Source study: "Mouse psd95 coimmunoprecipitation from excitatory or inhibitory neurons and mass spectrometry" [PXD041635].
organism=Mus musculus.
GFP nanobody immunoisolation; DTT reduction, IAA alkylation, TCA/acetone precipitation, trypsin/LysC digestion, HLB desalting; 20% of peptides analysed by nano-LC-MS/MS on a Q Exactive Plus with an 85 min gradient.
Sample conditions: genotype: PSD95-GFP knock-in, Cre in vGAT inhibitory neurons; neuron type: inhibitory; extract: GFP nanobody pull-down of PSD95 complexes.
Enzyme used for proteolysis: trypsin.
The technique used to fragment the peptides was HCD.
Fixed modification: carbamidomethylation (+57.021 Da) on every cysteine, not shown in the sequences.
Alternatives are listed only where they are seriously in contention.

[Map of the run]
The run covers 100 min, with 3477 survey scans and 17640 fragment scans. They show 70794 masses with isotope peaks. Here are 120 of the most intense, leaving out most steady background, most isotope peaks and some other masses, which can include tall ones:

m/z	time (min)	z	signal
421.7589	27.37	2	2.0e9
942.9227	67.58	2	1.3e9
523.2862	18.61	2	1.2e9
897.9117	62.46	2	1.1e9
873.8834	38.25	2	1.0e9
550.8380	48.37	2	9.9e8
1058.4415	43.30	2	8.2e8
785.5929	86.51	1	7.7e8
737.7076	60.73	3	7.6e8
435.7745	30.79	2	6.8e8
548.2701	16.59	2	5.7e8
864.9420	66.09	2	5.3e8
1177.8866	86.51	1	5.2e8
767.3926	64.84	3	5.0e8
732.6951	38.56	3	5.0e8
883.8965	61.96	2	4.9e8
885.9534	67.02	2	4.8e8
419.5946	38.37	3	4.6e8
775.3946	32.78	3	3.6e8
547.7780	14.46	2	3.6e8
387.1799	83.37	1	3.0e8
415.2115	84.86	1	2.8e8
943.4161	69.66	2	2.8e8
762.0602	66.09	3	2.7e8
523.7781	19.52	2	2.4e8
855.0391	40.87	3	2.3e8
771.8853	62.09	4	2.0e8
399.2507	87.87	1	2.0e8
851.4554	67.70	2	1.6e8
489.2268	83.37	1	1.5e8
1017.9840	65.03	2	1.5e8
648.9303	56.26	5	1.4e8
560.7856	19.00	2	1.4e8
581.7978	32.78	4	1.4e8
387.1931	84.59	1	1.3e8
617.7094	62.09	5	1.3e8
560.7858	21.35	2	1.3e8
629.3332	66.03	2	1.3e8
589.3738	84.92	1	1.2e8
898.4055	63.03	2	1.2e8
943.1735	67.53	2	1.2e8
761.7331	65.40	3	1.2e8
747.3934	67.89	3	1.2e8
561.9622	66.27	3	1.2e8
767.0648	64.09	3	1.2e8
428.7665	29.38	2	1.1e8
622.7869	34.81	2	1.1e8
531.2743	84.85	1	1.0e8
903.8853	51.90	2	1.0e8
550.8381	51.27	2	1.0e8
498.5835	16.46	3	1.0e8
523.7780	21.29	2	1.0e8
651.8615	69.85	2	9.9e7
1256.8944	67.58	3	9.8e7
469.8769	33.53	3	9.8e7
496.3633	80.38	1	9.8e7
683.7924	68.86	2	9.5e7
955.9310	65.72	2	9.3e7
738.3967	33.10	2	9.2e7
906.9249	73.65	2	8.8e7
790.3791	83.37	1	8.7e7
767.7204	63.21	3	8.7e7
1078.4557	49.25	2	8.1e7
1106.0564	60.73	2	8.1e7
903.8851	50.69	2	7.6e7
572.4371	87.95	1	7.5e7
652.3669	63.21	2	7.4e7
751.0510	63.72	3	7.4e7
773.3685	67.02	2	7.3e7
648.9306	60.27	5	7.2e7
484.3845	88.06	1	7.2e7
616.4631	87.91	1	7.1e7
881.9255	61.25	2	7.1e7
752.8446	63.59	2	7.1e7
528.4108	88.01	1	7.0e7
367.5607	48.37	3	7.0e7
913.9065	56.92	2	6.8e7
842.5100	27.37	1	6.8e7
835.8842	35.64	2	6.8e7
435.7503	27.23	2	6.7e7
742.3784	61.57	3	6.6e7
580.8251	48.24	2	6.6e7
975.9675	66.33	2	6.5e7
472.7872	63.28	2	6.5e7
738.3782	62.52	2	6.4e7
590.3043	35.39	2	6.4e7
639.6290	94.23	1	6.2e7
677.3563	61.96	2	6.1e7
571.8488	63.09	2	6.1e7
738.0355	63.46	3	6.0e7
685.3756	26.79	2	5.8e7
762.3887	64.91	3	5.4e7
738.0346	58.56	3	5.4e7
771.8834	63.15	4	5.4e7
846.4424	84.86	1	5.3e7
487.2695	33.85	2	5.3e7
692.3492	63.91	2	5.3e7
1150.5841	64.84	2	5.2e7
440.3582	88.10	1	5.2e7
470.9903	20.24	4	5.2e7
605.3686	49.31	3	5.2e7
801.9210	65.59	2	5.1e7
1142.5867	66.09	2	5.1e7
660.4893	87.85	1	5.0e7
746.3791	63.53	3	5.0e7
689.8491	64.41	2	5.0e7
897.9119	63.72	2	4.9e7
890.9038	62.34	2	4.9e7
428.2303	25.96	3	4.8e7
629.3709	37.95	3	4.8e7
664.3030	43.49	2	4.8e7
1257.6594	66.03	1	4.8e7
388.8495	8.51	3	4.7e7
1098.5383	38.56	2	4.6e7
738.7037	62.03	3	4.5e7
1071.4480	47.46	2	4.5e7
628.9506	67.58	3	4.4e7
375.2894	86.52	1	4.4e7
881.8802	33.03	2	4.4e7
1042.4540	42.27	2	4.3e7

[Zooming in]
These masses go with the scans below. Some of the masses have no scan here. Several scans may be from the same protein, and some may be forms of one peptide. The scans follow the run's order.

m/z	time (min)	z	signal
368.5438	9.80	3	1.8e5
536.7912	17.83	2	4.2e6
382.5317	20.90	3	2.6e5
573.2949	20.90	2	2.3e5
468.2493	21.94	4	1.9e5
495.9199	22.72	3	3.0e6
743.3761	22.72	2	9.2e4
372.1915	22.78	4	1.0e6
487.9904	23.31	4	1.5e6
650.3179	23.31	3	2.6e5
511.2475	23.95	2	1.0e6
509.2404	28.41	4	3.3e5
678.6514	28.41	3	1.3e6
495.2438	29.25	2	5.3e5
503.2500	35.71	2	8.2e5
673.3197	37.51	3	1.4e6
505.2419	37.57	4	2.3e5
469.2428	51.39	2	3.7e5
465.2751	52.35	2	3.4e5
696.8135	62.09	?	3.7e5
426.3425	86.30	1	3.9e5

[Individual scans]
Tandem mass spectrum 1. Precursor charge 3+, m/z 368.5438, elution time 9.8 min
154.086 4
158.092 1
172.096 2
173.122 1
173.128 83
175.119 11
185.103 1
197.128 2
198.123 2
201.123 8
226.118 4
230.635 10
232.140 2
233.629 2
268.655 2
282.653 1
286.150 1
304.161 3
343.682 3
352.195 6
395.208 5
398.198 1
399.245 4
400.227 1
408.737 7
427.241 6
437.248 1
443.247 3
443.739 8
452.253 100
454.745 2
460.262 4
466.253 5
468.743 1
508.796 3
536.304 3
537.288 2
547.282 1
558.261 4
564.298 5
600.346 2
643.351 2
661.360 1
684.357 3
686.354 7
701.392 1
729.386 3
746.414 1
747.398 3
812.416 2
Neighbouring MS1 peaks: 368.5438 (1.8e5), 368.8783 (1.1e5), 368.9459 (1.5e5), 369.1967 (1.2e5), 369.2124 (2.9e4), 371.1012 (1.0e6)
Matched peaks: 452.253 (y7 2+), 173.128 (a2), 175.119 (y1), 230.635 (y3 2+), 201.123 (b2), 443.739 (y7-NH3 2+), 408.737 (y6 2+), 686.354 (y5-NH3), 352.195 (y5 2+), 558.261 (y4-NH3), 460.262 (y3), 343.682 (y5-NH3 2+), 443.247 (y7-H2O 2+), 304.161 (y2), 508.796 (y8 2+), 286.150 (y2-H2O), 400.227 (y6-NH3 2+), 158.092 (y1-NH3)
Plausible peptides:
* SISLKDRER [confident]
Source protein: Glutamate receptor ionotropic, NMDA 2A (Grin2a, P35436)

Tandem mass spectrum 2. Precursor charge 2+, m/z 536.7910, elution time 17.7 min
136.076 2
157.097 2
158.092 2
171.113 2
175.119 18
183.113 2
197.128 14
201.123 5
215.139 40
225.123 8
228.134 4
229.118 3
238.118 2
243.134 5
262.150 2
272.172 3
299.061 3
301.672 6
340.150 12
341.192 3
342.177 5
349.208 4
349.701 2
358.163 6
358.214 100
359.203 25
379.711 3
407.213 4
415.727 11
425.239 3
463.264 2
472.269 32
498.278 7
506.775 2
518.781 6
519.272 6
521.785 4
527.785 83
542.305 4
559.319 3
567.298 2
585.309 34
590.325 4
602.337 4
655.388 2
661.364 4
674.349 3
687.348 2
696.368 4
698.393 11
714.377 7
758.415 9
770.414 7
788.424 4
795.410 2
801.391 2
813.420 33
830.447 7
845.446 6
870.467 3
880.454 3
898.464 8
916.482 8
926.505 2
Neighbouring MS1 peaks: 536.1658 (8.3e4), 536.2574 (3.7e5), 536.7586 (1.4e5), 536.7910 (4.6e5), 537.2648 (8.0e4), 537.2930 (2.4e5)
Matched peaks: 358.214 (y6 2+), 527.785 (p-H2O 2+), 215.139 (a2), 585.309 (y5-NH3), 813.420 (y7-NH3), 472.269 (y8 2+), 359.203 (y3), 175.119 (y1), 340.150 (b3-H2O), 415.727 (y7 2+), 698.393 (y6-NH3), 898.464 (b8), 225.123 (b2-H2O), 714.377 (b6), 830.447 (y7), 498.278 (y4-NH3), 358.163 (b3), 301.672 (y5 2+), 201.123 (int LS), 342.177 (y3-NH3), 243.134 (b2), 696.368 (b6-H2O), 349.208 (y6-H2O 2+), 602.337 (y5), 407.213 (y7-NH3 2+), 229.118 (int ID), 870.467 (a8), 880.454 (b8-H2O), 341.192 (y3-H2O), 158.092 (y1-NH3), 183.113 (int LS-H2O), 349.701 (y6-NH3 2+), 463.264 (y8-H2O 2+), 926.505 (y8-NH3), 262.150 (y2)
Plausible peptides:
* EIDLSRPSR [confident]
Source protein: Glutamate receptor ionotropic, NMDA 2A (Grin2a, P35436)

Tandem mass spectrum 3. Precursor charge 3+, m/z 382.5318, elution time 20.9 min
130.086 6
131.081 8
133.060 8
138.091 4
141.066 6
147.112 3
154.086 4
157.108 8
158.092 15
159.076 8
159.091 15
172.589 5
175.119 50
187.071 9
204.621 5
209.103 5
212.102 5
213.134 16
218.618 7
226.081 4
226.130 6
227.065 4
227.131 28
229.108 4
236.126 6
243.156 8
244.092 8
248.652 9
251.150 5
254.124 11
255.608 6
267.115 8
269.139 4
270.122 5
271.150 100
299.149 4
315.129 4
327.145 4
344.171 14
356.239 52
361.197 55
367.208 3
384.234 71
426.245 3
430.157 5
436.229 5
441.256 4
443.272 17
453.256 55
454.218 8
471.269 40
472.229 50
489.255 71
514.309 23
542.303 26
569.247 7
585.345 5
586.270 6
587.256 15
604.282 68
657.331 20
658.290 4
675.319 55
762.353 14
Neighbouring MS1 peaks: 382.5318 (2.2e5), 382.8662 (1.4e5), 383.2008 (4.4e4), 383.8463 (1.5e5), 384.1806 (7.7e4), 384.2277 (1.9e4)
Matched peaks: 271.150 (b2), 489.255 (y3), 384.234 (b3), 604.282 (y4), 361.197 (y2), 675.319 (y5), 453.256 (b4-H2O), 356.239 (a3), 175.119 (y1), 472.229 (y3-NH3), 471.269 (b4), 227.131 (b4-H2O 2+), 542.303 (b5), 514.309 (a5), 657.331 (b6), 443.272 (a4), 158.092 (y1-NH3), 587.256 (y4-NH3), 159.091 (immonium W), 762.353 (y6), 344.171 (y2-NH3), 254.124 (b2-NH3), 187.071 (int AD), 159.076 (int SA), 243.156 (a2), 157.108 (y1-H2O), 244.092 (int DQ), 131.081 (int SA-CO), 141.066 (int SA-H2O), 586.270 (y4-H2O), 172.589 (y2-NH3 2+), 315.129 (int ADQ), 658.290 (y5-NH3), 367.208 (b3-NH3)
Plausible peptides:
* RNLSADQWR [confident]
Source protein: Nck-associated protein 1 (Nckap1, P28660)

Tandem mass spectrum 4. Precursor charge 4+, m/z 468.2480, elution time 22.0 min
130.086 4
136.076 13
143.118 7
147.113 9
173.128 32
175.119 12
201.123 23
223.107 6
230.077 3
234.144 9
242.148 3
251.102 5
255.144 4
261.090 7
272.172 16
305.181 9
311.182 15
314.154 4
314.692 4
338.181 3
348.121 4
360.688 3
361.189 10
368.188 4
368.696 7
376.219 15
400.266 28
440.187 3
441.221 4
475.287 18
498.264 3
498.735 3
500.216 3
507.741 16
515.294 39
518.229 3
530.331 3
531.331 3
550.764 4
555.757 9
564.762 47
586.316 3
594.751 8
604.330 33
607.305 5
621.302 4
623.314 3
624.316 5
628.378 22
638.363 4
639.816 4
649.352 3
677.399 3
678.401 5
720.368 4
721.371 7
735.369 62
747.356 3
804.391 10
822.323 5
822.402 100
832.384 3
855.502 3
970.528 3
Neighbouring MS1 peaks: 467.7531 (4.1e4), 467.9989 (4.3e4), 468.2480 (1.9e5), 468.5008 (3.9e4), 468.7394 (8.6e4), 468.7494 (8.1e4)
Matched peaks: 564.762 (b9 2+), 515.294 (y4), 400.266 (y3), 628.378 (y5), 272.172 (y2), 507.741 (b8 2+), 136.076 (immonium Y), 175.119 (y1), 555.757 (b9-H2O 2+), 368.696 (b6 2+), 223.107 (int SY-CO), 251.102 (int SY), 441.221 (b7-H2O 2+), 314.692 (y5 2+), 255.144 (y2-NH3), 621.302 (b10 2+), 649.352 (b5), 498.735 (b8-H2O 2+), 970.528 (y8), 855.502 (y7), 230.077 (int DN), 498.264 (y4-NH3)
Plausible peptides:
* INRQHSYDNILDKPR picked at isotope +1 [confident]
Source protein: Glutamate receptor ionotropic, NMDA 2A (Grin2a, P35436)

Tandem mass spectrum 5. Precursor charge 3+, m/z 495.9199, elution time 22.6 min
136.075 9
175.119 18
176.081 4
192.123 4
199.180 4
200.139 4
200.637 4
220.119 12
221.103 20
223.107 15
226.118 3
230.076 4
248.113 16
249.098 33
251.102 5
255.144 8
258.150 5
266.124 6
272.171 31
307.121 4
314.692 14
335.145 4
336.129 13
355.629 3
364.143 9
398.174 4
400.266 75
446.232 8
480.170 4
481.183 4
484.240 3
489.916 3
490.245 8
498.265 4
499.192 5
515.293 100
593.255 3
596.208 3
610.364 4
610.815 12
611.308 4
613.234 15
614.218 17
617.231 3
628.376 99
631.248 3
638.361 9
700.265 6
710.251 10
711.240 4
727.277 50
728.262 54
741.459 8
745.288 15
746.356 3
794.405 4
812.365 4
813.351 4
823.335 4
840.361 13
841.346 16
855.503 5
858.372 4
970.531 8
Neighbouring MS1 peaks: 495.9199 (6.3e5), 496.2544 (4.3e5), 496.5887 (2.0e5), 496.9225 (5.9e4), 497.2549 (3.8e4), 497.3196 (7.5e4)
Matched peaks: 515.293 (y4), 628.376 (y5), 400.266 (y3), 728.262 (b6-NH3), 727.277 (b6-H2O), 249.098 (b2-NH3), 272.171 (y2), 175.119 (y1), 614.218 (b5-NH3), 248.113 (b2-H2O), 841.346 (b7-NH3), 613.234 (b5-H2O), 745.288 (b6), 223.107 (int SY-CO), 314.692 (y5 2+), 840.361 (b7-H2O), 336.129 (b3-NH3), 610.815 (y10 2+), 136.075 (immonium Y), 364.143 (b6-H2O 2+), 741.459 (y6), 490.245 (p-NH3 3+), 255.144 (y2-NH3), 970.531 (y8), 266.124 (b2), 855.503 (y7), 499.192 (b4-NH3), 258.150 (y4 2+), 251.102 (int SY), 335.145 (b3-H2O), 200.637 (y3 2+), 858.372 (b7), 498.265 (y4-NH3), 307.121 (b5-H2O 2+), 192.123 (y3-NH3 2+), 480.170 (int SYDN), 230.076 (int DN), 610.364 (y5-H2O), 631.248 (b5), 489.916 (p-H2O 3+)
Plausible peptides:
* QHSYDNILDKPR [confident]
Source protein: Glutamate receptor ionotropic, NMDA 2A (Grin2a, P35436)

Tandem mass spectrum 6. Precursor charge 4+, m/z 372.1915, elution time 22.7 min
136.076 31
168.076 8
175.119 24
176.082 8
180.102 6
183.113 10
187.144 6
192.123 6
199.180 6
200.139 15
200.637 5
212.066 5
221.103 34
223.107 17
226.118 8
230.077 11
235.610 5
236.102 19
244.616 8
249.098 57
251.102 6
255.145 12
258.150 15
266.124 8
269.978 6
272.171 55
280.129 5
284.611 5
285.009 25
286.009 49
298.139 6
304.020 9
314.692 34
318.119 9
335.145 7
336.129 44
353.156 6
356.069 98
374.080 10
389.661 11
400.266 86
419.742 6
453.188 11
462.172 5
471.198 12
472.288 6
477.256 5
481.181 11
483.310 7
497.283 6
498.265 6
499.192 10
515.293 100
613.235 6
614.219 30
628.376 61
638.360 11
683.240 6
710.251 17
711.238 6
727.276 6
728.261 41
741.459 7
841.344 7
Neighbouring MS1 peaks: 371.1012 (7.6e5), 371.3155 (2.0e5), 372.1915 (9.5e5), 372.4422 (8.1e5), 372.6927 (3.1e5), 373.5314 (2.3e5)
The same neutral mass as scan 5, at another charge and at about the same time. Shared peaks include that scan's y2, y3, y3 2+, y4, y4 2+, y5, y5 2+ and y6.
Matched peaks: 515.293 (y4), 400.266 (y3), 628.376 (y5), 249.098 (b2-NH3), 272.171 (y2), 336.129 (b3-NH3), 728.261 (b6-NH3), 314.692 (y5 2+), 136.076 (immonium Y), 614.219 (b5-NH3), 175.119 (y1), 223.107 (int SY-CO), 258.150 (y4 2+), 255.145 (y2-NH3), 230.077 (int DN), 499.192 (b4-NH3), 168.076 (b3-H2O 2+), 266.124 (b2), 335.145 (b3-H2O), 841.344 (b7-NH3), 741.459 (y6), 192.123 (y3-NH3 2+), 497.283 (y4-H2O), 419.742 (y7-NH3 2+), 498.265 (y4-NH3), 727.276 (b6-H2O), 613.235 (b5-H2O), 251.102 (int SY), 353.156 (b3), 200.637 (y3 2+), 477.256 (y8-NH3 2+)
Plausible peptides:
* QHSYDNILDKPR [confident]
Source protein: Glutamate receptor ionotropic, NMDA 2A (Grin2a, P35436)

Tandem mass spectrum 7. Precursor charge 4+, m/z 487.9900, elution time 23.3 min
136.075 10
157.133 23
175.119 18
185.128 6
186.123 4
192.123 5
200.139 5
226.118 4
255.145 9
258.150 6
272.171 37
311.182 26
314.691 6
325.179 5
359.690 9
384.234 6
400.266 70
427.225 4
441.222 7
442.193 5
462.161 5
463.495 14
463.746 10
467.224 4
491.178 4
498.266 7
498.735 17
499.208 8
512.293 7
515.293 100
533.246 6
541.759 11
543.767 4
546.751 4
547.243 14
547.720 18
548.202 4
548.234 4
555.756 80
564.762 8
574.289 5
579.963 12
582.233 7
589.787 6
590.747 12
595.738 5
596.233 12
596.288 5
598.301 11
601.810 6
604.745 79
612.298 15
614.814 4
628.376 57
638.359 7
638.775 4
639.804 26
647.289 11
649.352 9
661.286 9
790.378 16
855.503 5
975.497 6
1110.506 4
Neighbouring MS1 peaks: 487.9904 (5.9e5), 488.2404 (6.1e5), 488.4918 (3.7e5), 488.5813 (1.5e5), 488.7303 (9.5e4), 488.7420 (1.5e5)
Against scan 5, this peptide measures about 463.19 Da heavier. Recurring here: scan 5's y1, y2, y3, y4, y4 2+, y5, y5 2+ and y7.
Matched peaks: 515.293 (y4), 555.756 (b9-H3PO4 2+), 604.745 (b9 2+), 400.266 (y3), 628.376 (y5), 272.171 (y2), 547.720 (b8 2+), 175.119 (y1), 498.735 (b8-H3PO4 2+), 612.298 (b10-H3PO4 2+), 463.495 (p-H3PO4 4+), 596.233 (b9-NH3 2+), 136.075 (immonium Y), 463.746 (p-H3PO4 4+ isotope), 359.690 (b6-H3PO4 2+), 649.352 (b5), 661.286 (b10 2+), 255.145 (y2-NH3), 441.222 (b7-H3PO4 2+), 512.293 (b4), 498.266 (y4-NH3), 601.810 (y10-H3PO4 2+), 314.691 (y5 2+), 384.234 (b3), 258.150 (y4 2+), 855.503 (y7), 200.139 (a2), 325.179 (b5 2+), 192.123 (y3-NH3 2+), 595.738 (b9-H2O 2+), 1110.506 (b9-H3PO4)
Plausible peptides:
* INRQHS(+79.97)YDNILDKPR [confident]
Source protein: Glutamate receptor ionotropic, NMDA 2A (Grin2a, P35436)

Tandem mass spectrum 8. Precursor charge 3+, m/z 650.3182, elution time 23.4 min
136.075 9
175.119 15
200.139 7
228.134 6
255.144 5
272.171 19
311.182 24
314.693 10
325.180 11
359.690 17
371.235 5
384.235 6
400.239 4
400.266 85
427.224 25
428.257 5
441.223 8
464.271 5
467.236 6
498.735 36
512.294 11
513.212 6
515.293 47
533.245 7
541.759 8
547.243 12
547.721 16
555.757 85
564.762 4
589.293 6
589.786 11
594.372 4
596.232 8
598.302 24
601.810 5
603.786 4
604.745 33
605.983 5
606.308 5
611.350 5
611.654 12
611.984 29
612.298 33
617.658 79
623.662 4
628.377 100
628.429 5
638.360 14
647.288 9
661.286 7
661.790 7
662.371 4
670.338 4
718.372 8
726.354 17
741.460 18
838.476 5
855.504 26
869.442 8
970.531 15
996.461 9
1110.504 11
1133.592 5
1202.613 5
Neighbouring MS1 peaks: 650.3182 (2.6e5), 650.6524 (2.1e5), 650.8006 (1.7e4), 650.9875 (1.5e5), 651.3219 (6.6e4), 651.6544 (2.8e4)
The same neutral mass as scan 7, at another charge and at about the same time. The peaks in common include that scan's b10 2+, y1, y2, y3, y4, y5, y5 2+ and y7.
Matched peaks: 628.377 (y5), 555.757 (b9-H3PO4 2+), 400.266 (y3), 617.658 (p-H3PO4 3+), 515.293 (y4), 498.735 (b8-H3PO4 2+), 604.745 (b9 2+), 612.298 (b10-H3PO4 2+), 855.504 (y7), 272.171 (y2), 741.460 (y6), 726.354 (b12-H3PO4 2+), 359.690 (b6-H3PO4 2+), 547.721 (b8 2+), 970.531 (y8), 175.119 (y1), 512.294 (b4), 325.180 (b5 2+), 1110.504 (b9-H3PO4), 314.693 (y5 2+), 136.075 (immonium Y), 996.461 (b8-H3PO4), 441.223 (b7-H3PO4 2+), 718.372 (b6-H3PO4), 869.442 (y14-H3PO4 2+), 596.232 (b9-NH3 2+), 661.790 (b10 2+ isotope), 661.286 (b10 2+), 200.139 (a2), 384.235 (b3), 228.134 (b2), 1202.613 (y10-H3PO4), 371.235 (y6 2+), 1133.592 (y9), 255.144 (y2-NH3), 838.476 (y7-NH3), 428.257 (y7 2+), 601.810 (y10-H3PO4 2+), 611.350 (y5-NH3), 670.338 (y11-H3PO4 2+)
Plausible peptides:
* INRQHS(+79.97)YDNILDKPR [confident]
Source protein: Glutamate receptor ionotropic, NMDA 2A (Grin2a, P35436)

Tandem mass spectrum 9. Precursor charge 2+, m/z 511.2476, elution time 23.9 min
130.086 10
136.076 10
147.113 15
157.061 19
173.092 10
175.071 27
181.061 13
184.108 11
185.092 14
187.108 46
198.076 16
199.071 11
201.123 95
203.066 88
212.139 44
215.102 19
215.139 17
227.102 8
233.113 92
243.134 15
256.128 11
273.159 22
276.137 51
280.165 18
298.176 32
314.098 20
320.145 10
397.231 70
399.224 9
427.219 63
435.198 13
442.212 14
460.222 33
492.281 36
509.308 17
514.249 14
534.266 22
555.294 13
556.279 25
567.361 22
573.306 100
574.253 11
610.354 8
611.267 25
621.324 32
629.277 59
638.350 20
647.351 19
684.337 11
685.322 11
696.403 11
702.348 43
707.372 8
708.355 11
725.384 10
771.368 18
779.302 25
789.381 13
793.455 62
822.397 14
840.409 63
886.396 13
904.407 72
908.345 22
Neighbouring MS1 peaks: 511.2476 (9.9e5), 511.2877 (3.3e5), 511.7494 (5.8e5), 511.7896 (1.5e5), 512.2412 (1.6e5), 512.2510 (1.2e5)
Matched peaks: 573.306 (b5), 233.113 (y2), 904.407 (b8), 840.409 (b8-CH4SO), 427.219 (int PSIE), 629.277 (int PSIESD), 276.137 (b2), 212.139 (b2-CH4SO), 702.348 (b6), 460.222 (b4), 298.176 (int PSI), 556.279 (b5-NH3), 638.350 (b6-CH4SO), 215.102 (y2-H2O), 280.165 (int PSI-H2O), 771.368 (b7-H2O), 509.308 (b5-CH4SO), 514.249 (int PSIES), 442.212 (b4-H2O), 789.381 (b7), 555.294 (b5-H2O), 886.396 (b8-H2O), 685.322 (b6-NH3), 684.337 (b6-H2O), 725.384 (b7-CH4SO), 320.145 (y3)
Plausible peptides:
* KM(+15.99)PSIESDV [confident]
Source protein: Glutamate receptor ionotropic, NMDA 2A (Grin2a, P35436)

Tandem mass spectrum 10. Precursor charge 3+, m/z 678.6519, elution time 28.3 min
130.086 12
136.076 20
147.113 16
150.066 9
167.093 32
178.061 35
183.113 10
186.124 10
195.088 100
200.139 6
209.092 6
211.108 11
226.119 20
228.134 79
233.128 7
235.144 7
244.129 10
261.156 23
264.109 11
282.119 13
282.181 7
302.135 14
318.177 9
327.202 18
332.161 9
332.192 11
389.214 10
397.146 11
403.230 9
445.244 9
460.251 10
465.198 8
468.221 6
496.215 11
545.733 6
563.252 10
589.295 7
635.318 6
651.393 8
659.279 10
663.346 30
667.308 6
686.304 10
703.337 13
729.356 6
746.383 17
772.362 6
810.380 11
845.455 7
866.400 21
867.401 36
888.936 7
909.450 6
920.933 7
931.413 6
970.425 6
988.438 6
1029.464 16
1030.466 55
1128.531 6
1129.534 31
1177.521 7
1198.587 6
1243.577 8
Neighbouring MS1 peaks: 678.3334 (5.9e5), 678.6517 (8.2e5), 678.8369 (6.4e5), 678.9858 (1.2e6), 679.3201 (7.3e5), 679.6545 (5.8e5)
Matched peaks: 195.088 (b2), 167.093 (a2), 663.346 (y6), 261.156 (y2), 136.076 (immonium Y), 746.383 (y7-CH4SO), 147.113 (y1), 302.135 (int SDV), 282.119 (b3), 130.086 (y1-NH3), 332.192 (y3), 496.215 (b5), 810.380 (y7), 264.109 (b3-H2O), 397.146 (b4), 659.279 (b6), 563.252 (b10 2+), 686.304 (b12 2+), 244.129 (y2-NH3), 332.161 (int PYA), 403.230 (y4), 465.198 (int SDVY), 845.455 (y8-CH4SO), 772.362 (b7), 970.425 (b9-H2O), 468.221 (a5), 909.450 (y8), 1198.587 (y11-CH4SO), 988.438 (b9)
Plausible peptides:
* GHSDVYISEHVM(+15.99)PYAANK [confident]
Source protein: Glutamate receptor ionotropic, NMDA 2A (Grin2a, P35436)
Likely interfering peptide: INVYYNEAAGNK, 2+, precursor 678.33. Ions: 228.134 (b2), 318.177 (y3), 327.202 (b3), 389.214 (y4), 460.251 (y5), 589.295 (y6), 703.337 (y7), 866.400 (y8), 1029.464 (y9), 1128.531 (y10)

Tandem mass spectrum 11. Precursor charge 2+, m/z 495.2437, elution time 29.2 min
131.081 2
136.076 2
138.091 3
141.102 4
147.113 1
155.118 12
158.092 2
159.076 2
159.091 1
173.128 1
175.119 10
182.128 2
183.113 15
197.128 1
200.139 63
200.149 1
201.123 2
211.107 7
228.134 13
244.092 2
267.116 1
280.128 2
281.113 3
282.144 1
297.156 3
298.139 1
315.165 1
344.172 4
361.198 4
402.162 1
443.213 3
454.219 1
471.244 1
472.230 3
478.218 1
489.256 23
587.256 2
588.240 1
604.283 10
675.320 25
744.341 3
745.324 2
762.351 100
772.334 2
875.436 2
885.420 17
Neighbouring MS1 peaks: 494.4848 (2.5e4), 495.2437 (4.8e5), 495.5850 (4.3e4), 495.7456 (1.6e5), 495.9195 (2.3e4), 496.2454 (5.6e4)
Against scan 3, this peptide measures about 156.10 Da lighter. The peaks in common include that scan's y1, y2, y3, y4, y5 and y6. Moved by the same mass: scan 3's b3 to 228.134 (b2 here), b4 to 315.165 (b3 here).
Matched peaks: 762.351 (y6), 200.139 (a2), 675.320 (y5), 489.256 (y3), 183.113 (int LS-H2O), 228.134 (b2), 604.283 (y4), 175.119 (y1), 211.107 (b2-NH3), 361.198 (y2), 344.172 (y2-NH3), 744.341 (y6-H2O), 472.230 (y3-NH3), 297.156 (b3-H2O), 158.092 (y1-NH3), 745.324 (y6-NH3), 201.123 (int LS), 159.076 (int SA), 244.092 (int DQ), 587.256 (y4-NH3), 875.436 (y7), 131.081 (int SA-CO), 402.162 (int SADQ), 315.165 (b3), 298.139 (b3-NH3), 471.244 (y3-H2O), 173.128 (int LS-CO), 159.091 (immonium W)
Plausible peptides:
* NLSADQWR [confident]
Source protein: Nck-associated protein 1 (Nckap1, P28660)

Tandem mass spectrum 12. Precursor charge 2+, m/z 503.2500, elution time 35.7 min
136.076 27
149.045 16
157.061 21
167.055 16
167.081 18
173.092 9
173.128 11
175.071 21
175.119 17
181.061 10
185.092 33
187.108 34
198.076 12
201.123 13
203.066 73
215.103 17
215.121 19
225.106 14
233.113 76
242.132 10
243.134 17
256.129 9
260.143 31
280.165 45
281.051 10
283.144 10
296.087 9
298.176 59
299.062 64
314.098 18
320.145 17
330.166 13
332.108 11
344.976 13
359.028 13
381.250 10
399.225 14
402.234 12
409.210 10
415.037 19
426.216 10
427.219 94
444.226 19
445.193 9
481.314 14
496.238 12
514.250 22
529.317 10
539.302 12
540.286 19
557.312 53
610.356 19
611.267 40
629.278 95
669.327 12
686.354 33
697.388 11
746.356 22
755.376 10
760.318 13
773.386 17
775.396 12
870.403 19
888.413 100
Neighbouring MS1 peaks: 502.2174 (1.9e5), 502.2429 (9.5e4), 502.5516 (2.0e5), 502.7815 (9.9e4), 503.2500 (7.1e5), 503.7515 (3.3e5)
Against scan 9, the neutral mass is about 16.00 Da lighter. The peaks in common include that scan's y2 and y3. Moved by the same mass: scan 9's b2 to 260.143, b4 to 444.226, b5 to 557.312, b6 to 686.354, b7 to 773.386.
Matched peaks: 888.413 (b8), 629.278 (int PSIESD), 427.219 (int PSIE), 233.113 (y2), 298.176 (int PSI), 557.312 (b5), 280.165 (int PSI-H2O), 686.354 (b6), 260.143 (b2), 514.250 (int PSIES), 746.356 (y7), 444.226 (b4), 870.403 (b8-H2O), 540.286 (b5-NH3), 314.098 (int ESD-H2O), 773.386 (b7), 215.103 (y2-H2O), 320.145 (y3), 330.166 (int SIE), 539.302 (b5-H2O), 669.327 (b6-NH3), 332.108 (int ESD), 529.317 (a5), 242.132 (b2-H2O), 426.216 (b4-H2O), 755.376 (b7-H2O), 445.193 (int IESD)
Plausible peptides:
* KMPSIESDV [confident]
Source protein: Glutamate receptor ionotropic, NMDA 2A (Grin2a, P35436)

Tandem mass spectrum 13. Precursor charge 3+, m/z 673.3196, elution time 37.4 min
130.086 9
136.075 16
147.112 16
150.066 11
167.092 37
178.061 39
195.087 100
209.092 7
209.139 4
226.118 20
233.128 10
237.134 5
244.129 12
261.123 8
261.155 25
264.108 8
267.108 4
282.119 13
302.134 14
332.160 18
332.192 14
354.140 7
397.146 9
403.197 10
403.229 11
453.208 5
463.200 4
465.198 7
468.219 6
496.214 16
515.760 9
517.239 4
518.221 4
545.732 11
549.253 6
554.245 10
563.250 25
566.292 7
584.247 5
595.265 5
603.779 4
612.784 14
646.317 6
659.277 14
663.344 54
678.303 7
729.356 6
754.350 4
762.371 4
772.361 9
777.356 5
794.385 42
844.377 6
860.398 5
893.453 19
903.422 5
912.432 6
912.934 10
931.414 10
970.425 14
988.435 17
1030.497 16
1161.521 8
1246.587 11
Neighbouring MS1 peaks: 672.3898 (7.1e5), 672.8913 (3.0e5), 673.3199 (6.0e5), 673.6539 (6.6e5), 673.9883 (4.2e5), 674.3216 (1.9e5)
Relative to scan 10, the neutral mass is about 16.00 Da lighter. The peaks in common include scan 10's b7, b9, b10 2+, y1, y2, y3, y4 and y6. Shifted by that mass, divided by the ion's charge: scan 10's b12 2+ to 678.303, y7 to 794.385, y8 to 893.453.
Matched peaks: 195.087 (b2), 663.344 (y6), 794.385 (y7), 167.092 (a2), 563.250 (b10 2+), 261.155 (y2), 893.453 (y8), 332.160 (int PYA), 988.435 (b9), 496.214 (b5), 136.075 (immonium Y), 147.112 (y1), 332.192 (y3), 659.277 (b6), 612.784 (b11 2+), 970.425 (b9-H2O), 302.134 (int SDV), 282.119 (b3), 244.129 (y2-NH3), 403.229 (y4), 1246.587 (y11), 403.197 (int PYAA), 912.934 (y16 2+ isotope), 554.245 (b10-H2O 2+), 233.128 (int PY-CO), 130.086 (y1-NH3), 397.146 (b4), 515.760 (y9 2+), 772.361 (b7), 264.108 (b3-H2O), 261.123 (int PY), 465.198 (int SDVY), 354.140 (int SEH), 678.303 (b12 2+), 566.292 (y5), 468.219 (a5), 912.432 (y16 2+), 646.317 (y6-NH3), 903.422 (y16-H2O 2+), 453.208 (int SEHV), 860.398 (y15-NH3 2+), 237.134 (int HV), 777.356 (y7-NH3), 517.239 (int PYAAN), 754.350 (b7-H2O), 603.779 (b11-H2O 2+), 209.139 (int HV-CO), 267.108 (int EH), 463.200 (int MPYA)
Plausible peptides:
* GHSDVYISEHVMPYAANK [confident]
Source protein: Glutamate receptor ionotropic, NMDA 2A (Grin2a, P35436)

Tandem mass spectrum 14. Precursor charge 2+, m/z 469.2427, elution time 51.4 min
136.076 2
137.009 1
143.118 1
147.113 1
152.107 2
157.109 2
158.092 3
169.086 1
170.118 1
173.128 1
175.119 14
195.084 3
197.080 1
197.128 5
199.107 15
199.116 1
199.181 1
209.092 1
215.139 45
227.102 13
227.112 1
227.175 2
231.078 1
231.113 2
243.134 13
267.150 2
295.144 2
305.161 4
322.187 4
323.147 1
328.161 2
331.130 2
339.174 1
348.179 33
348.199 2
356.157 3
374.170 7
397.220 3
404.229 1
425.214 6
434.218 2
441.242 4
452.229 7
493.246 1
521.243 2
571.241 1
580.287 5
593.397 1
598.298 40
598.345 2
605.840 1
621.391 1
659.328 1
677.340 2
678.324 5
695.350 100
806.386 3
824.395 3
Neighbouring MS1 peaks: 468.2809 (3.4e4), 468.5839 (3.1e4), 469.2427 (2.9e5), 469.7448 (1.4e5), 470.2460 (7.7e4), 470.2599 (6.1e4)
Matched peaks: 695.350 (y5), 215.139 (a2), 598.298 (y4), 348.179 (y5 2+), 199.107 (int EP-CO), 175.119 (y1), 243.134 (b2), 227.102 (int EP), 452.229 (y3-NH3), 374.170 (int PEF), 678.324 (y5-NH3), 580.287 (y4-H2O), 322.187 (y2), 305.161 (y2-NH3), 806.386 (y6-H2O), 356.157 (int PEF-H2O), 158.092 (y1-NH3), 824.395 (y6), 267.150 (int FF-CO), 521.243 (int PEFF), 295.144 (int FF), 677.340 (y5-H2O), 157.109 (y1-H2O), 209.092 (int EP-H2O), 339.174 (y5-H2O 2+)
Plausible peptides:
* LEPEFFR [confident]
Source protein: Dedicator of cytokinesis protein 3 (Dock3, Q8CIQ7) (or a close relative)

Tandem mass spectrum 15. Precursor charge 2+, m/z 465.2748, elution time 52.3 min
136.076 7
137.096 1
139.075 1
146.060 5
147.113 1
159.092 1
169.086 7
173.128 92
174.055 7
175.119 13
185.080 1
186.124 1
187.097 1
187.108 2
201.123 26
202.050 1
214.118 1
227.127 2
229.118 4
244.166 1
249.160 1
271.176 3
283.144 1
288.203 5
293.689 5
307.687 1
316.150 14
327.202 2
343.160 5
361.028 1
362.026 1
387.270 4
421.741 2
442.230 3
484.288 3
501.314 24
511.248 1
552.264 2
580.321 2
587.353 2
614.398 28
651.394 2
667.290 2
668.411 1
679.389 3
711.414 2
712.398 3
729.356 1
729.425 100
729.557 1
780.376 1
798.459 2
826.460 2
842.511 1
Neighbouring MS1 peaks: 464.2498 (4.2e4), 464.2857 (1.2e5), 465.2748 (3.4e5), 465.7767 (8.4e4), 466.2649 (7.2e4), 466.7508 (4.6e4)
Matched peaks: 729.425 (y6), 173.128 (a2), 614.398 (y5), 201.123 (b2), 501.314 (y4), 316.150 (b3), 175.119 (y1), 343.160 (int DIN), 288.203 (y2), 229.118 (int LD), 387.270 (y3), 484.288 (y4-NH3), 271.176 (y2-NH3), 442.230 (int DINV), 712.398 (y6-NH3), 711.414 (y6-H2O), 327.202 (int INV), 186.124 (int NV-CO), 842.511 (y7), 214.118 (int NV)
Plausible peptides:
* SLDINVLR [confident]
Source protein: Stromal membrane-associated protein 2 (Smap2, Q7TN29)

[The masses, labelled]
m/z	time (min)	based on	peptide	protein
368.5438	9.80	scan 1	SISLKDRER	Grin2a
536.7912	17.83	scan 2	EIDLSRPSR	Grin2a
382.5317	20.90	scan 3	RNLSADQWR	Nckap1
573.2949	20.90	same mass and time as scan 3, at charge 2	RNLSADQWR	Nckap1
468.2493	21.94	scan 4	INRQHSYDNILDKPR picked at isotope +1	Grin2a
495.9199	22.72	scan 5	QHSYDNILDKPR	Grin2a
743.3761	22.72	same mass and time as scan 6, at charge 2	QHSYDNILDKPR	Grin2a
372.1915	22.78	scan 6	QHSYDNILDKPR	Grin2a
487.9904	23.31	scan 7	INRQHS(+79.97)YDNILDKPR	Grin2a
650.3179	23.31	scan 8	INRQHS(+79.97)YDNILDKPR	Grin2a
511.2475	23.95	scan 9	KM(+15.99)PSIESDV	Grin2a
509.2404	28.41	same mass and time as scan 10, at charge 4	GHSDVYISEHVM(+15.99)PYAANK	Grin2a
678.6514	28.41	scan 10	GHSDVYISEHVM(+15.99)PYAANK	Grin2a
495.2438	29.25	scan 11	NLSADQWR	Nckap1
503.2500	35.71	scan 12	KMPSIESDV	Grin2a
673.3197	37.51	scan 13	GHSDVYISEHVMPYAANK	Grin2a
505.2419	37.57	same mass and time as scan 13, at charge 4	GHSDVYISEHVMPYAANK	Grin2a
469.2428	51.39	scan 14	LEPEFFR	Dock3 (or a close relative)
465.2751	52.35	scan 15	SLDINVLR	Smap2
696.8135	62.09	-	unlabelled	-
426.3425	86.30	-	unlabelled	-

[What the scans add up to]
- Scans 1, 2, 4, 5, 6, 7, 8, 9, 10, 12 and 13: 6 peptides of Glutamate receptor ionotropic, NMDA 2A (Grin2a, P35436). These scans cover residues 1286-1318, 1418-1435 and 1456-1464 of its 1464 residues.
- Scans 3 and 11: 2 peptides of Nck-associated protein 1 (Nckap1, P28660). These scans cover residues 217-225 of its 1128 residues.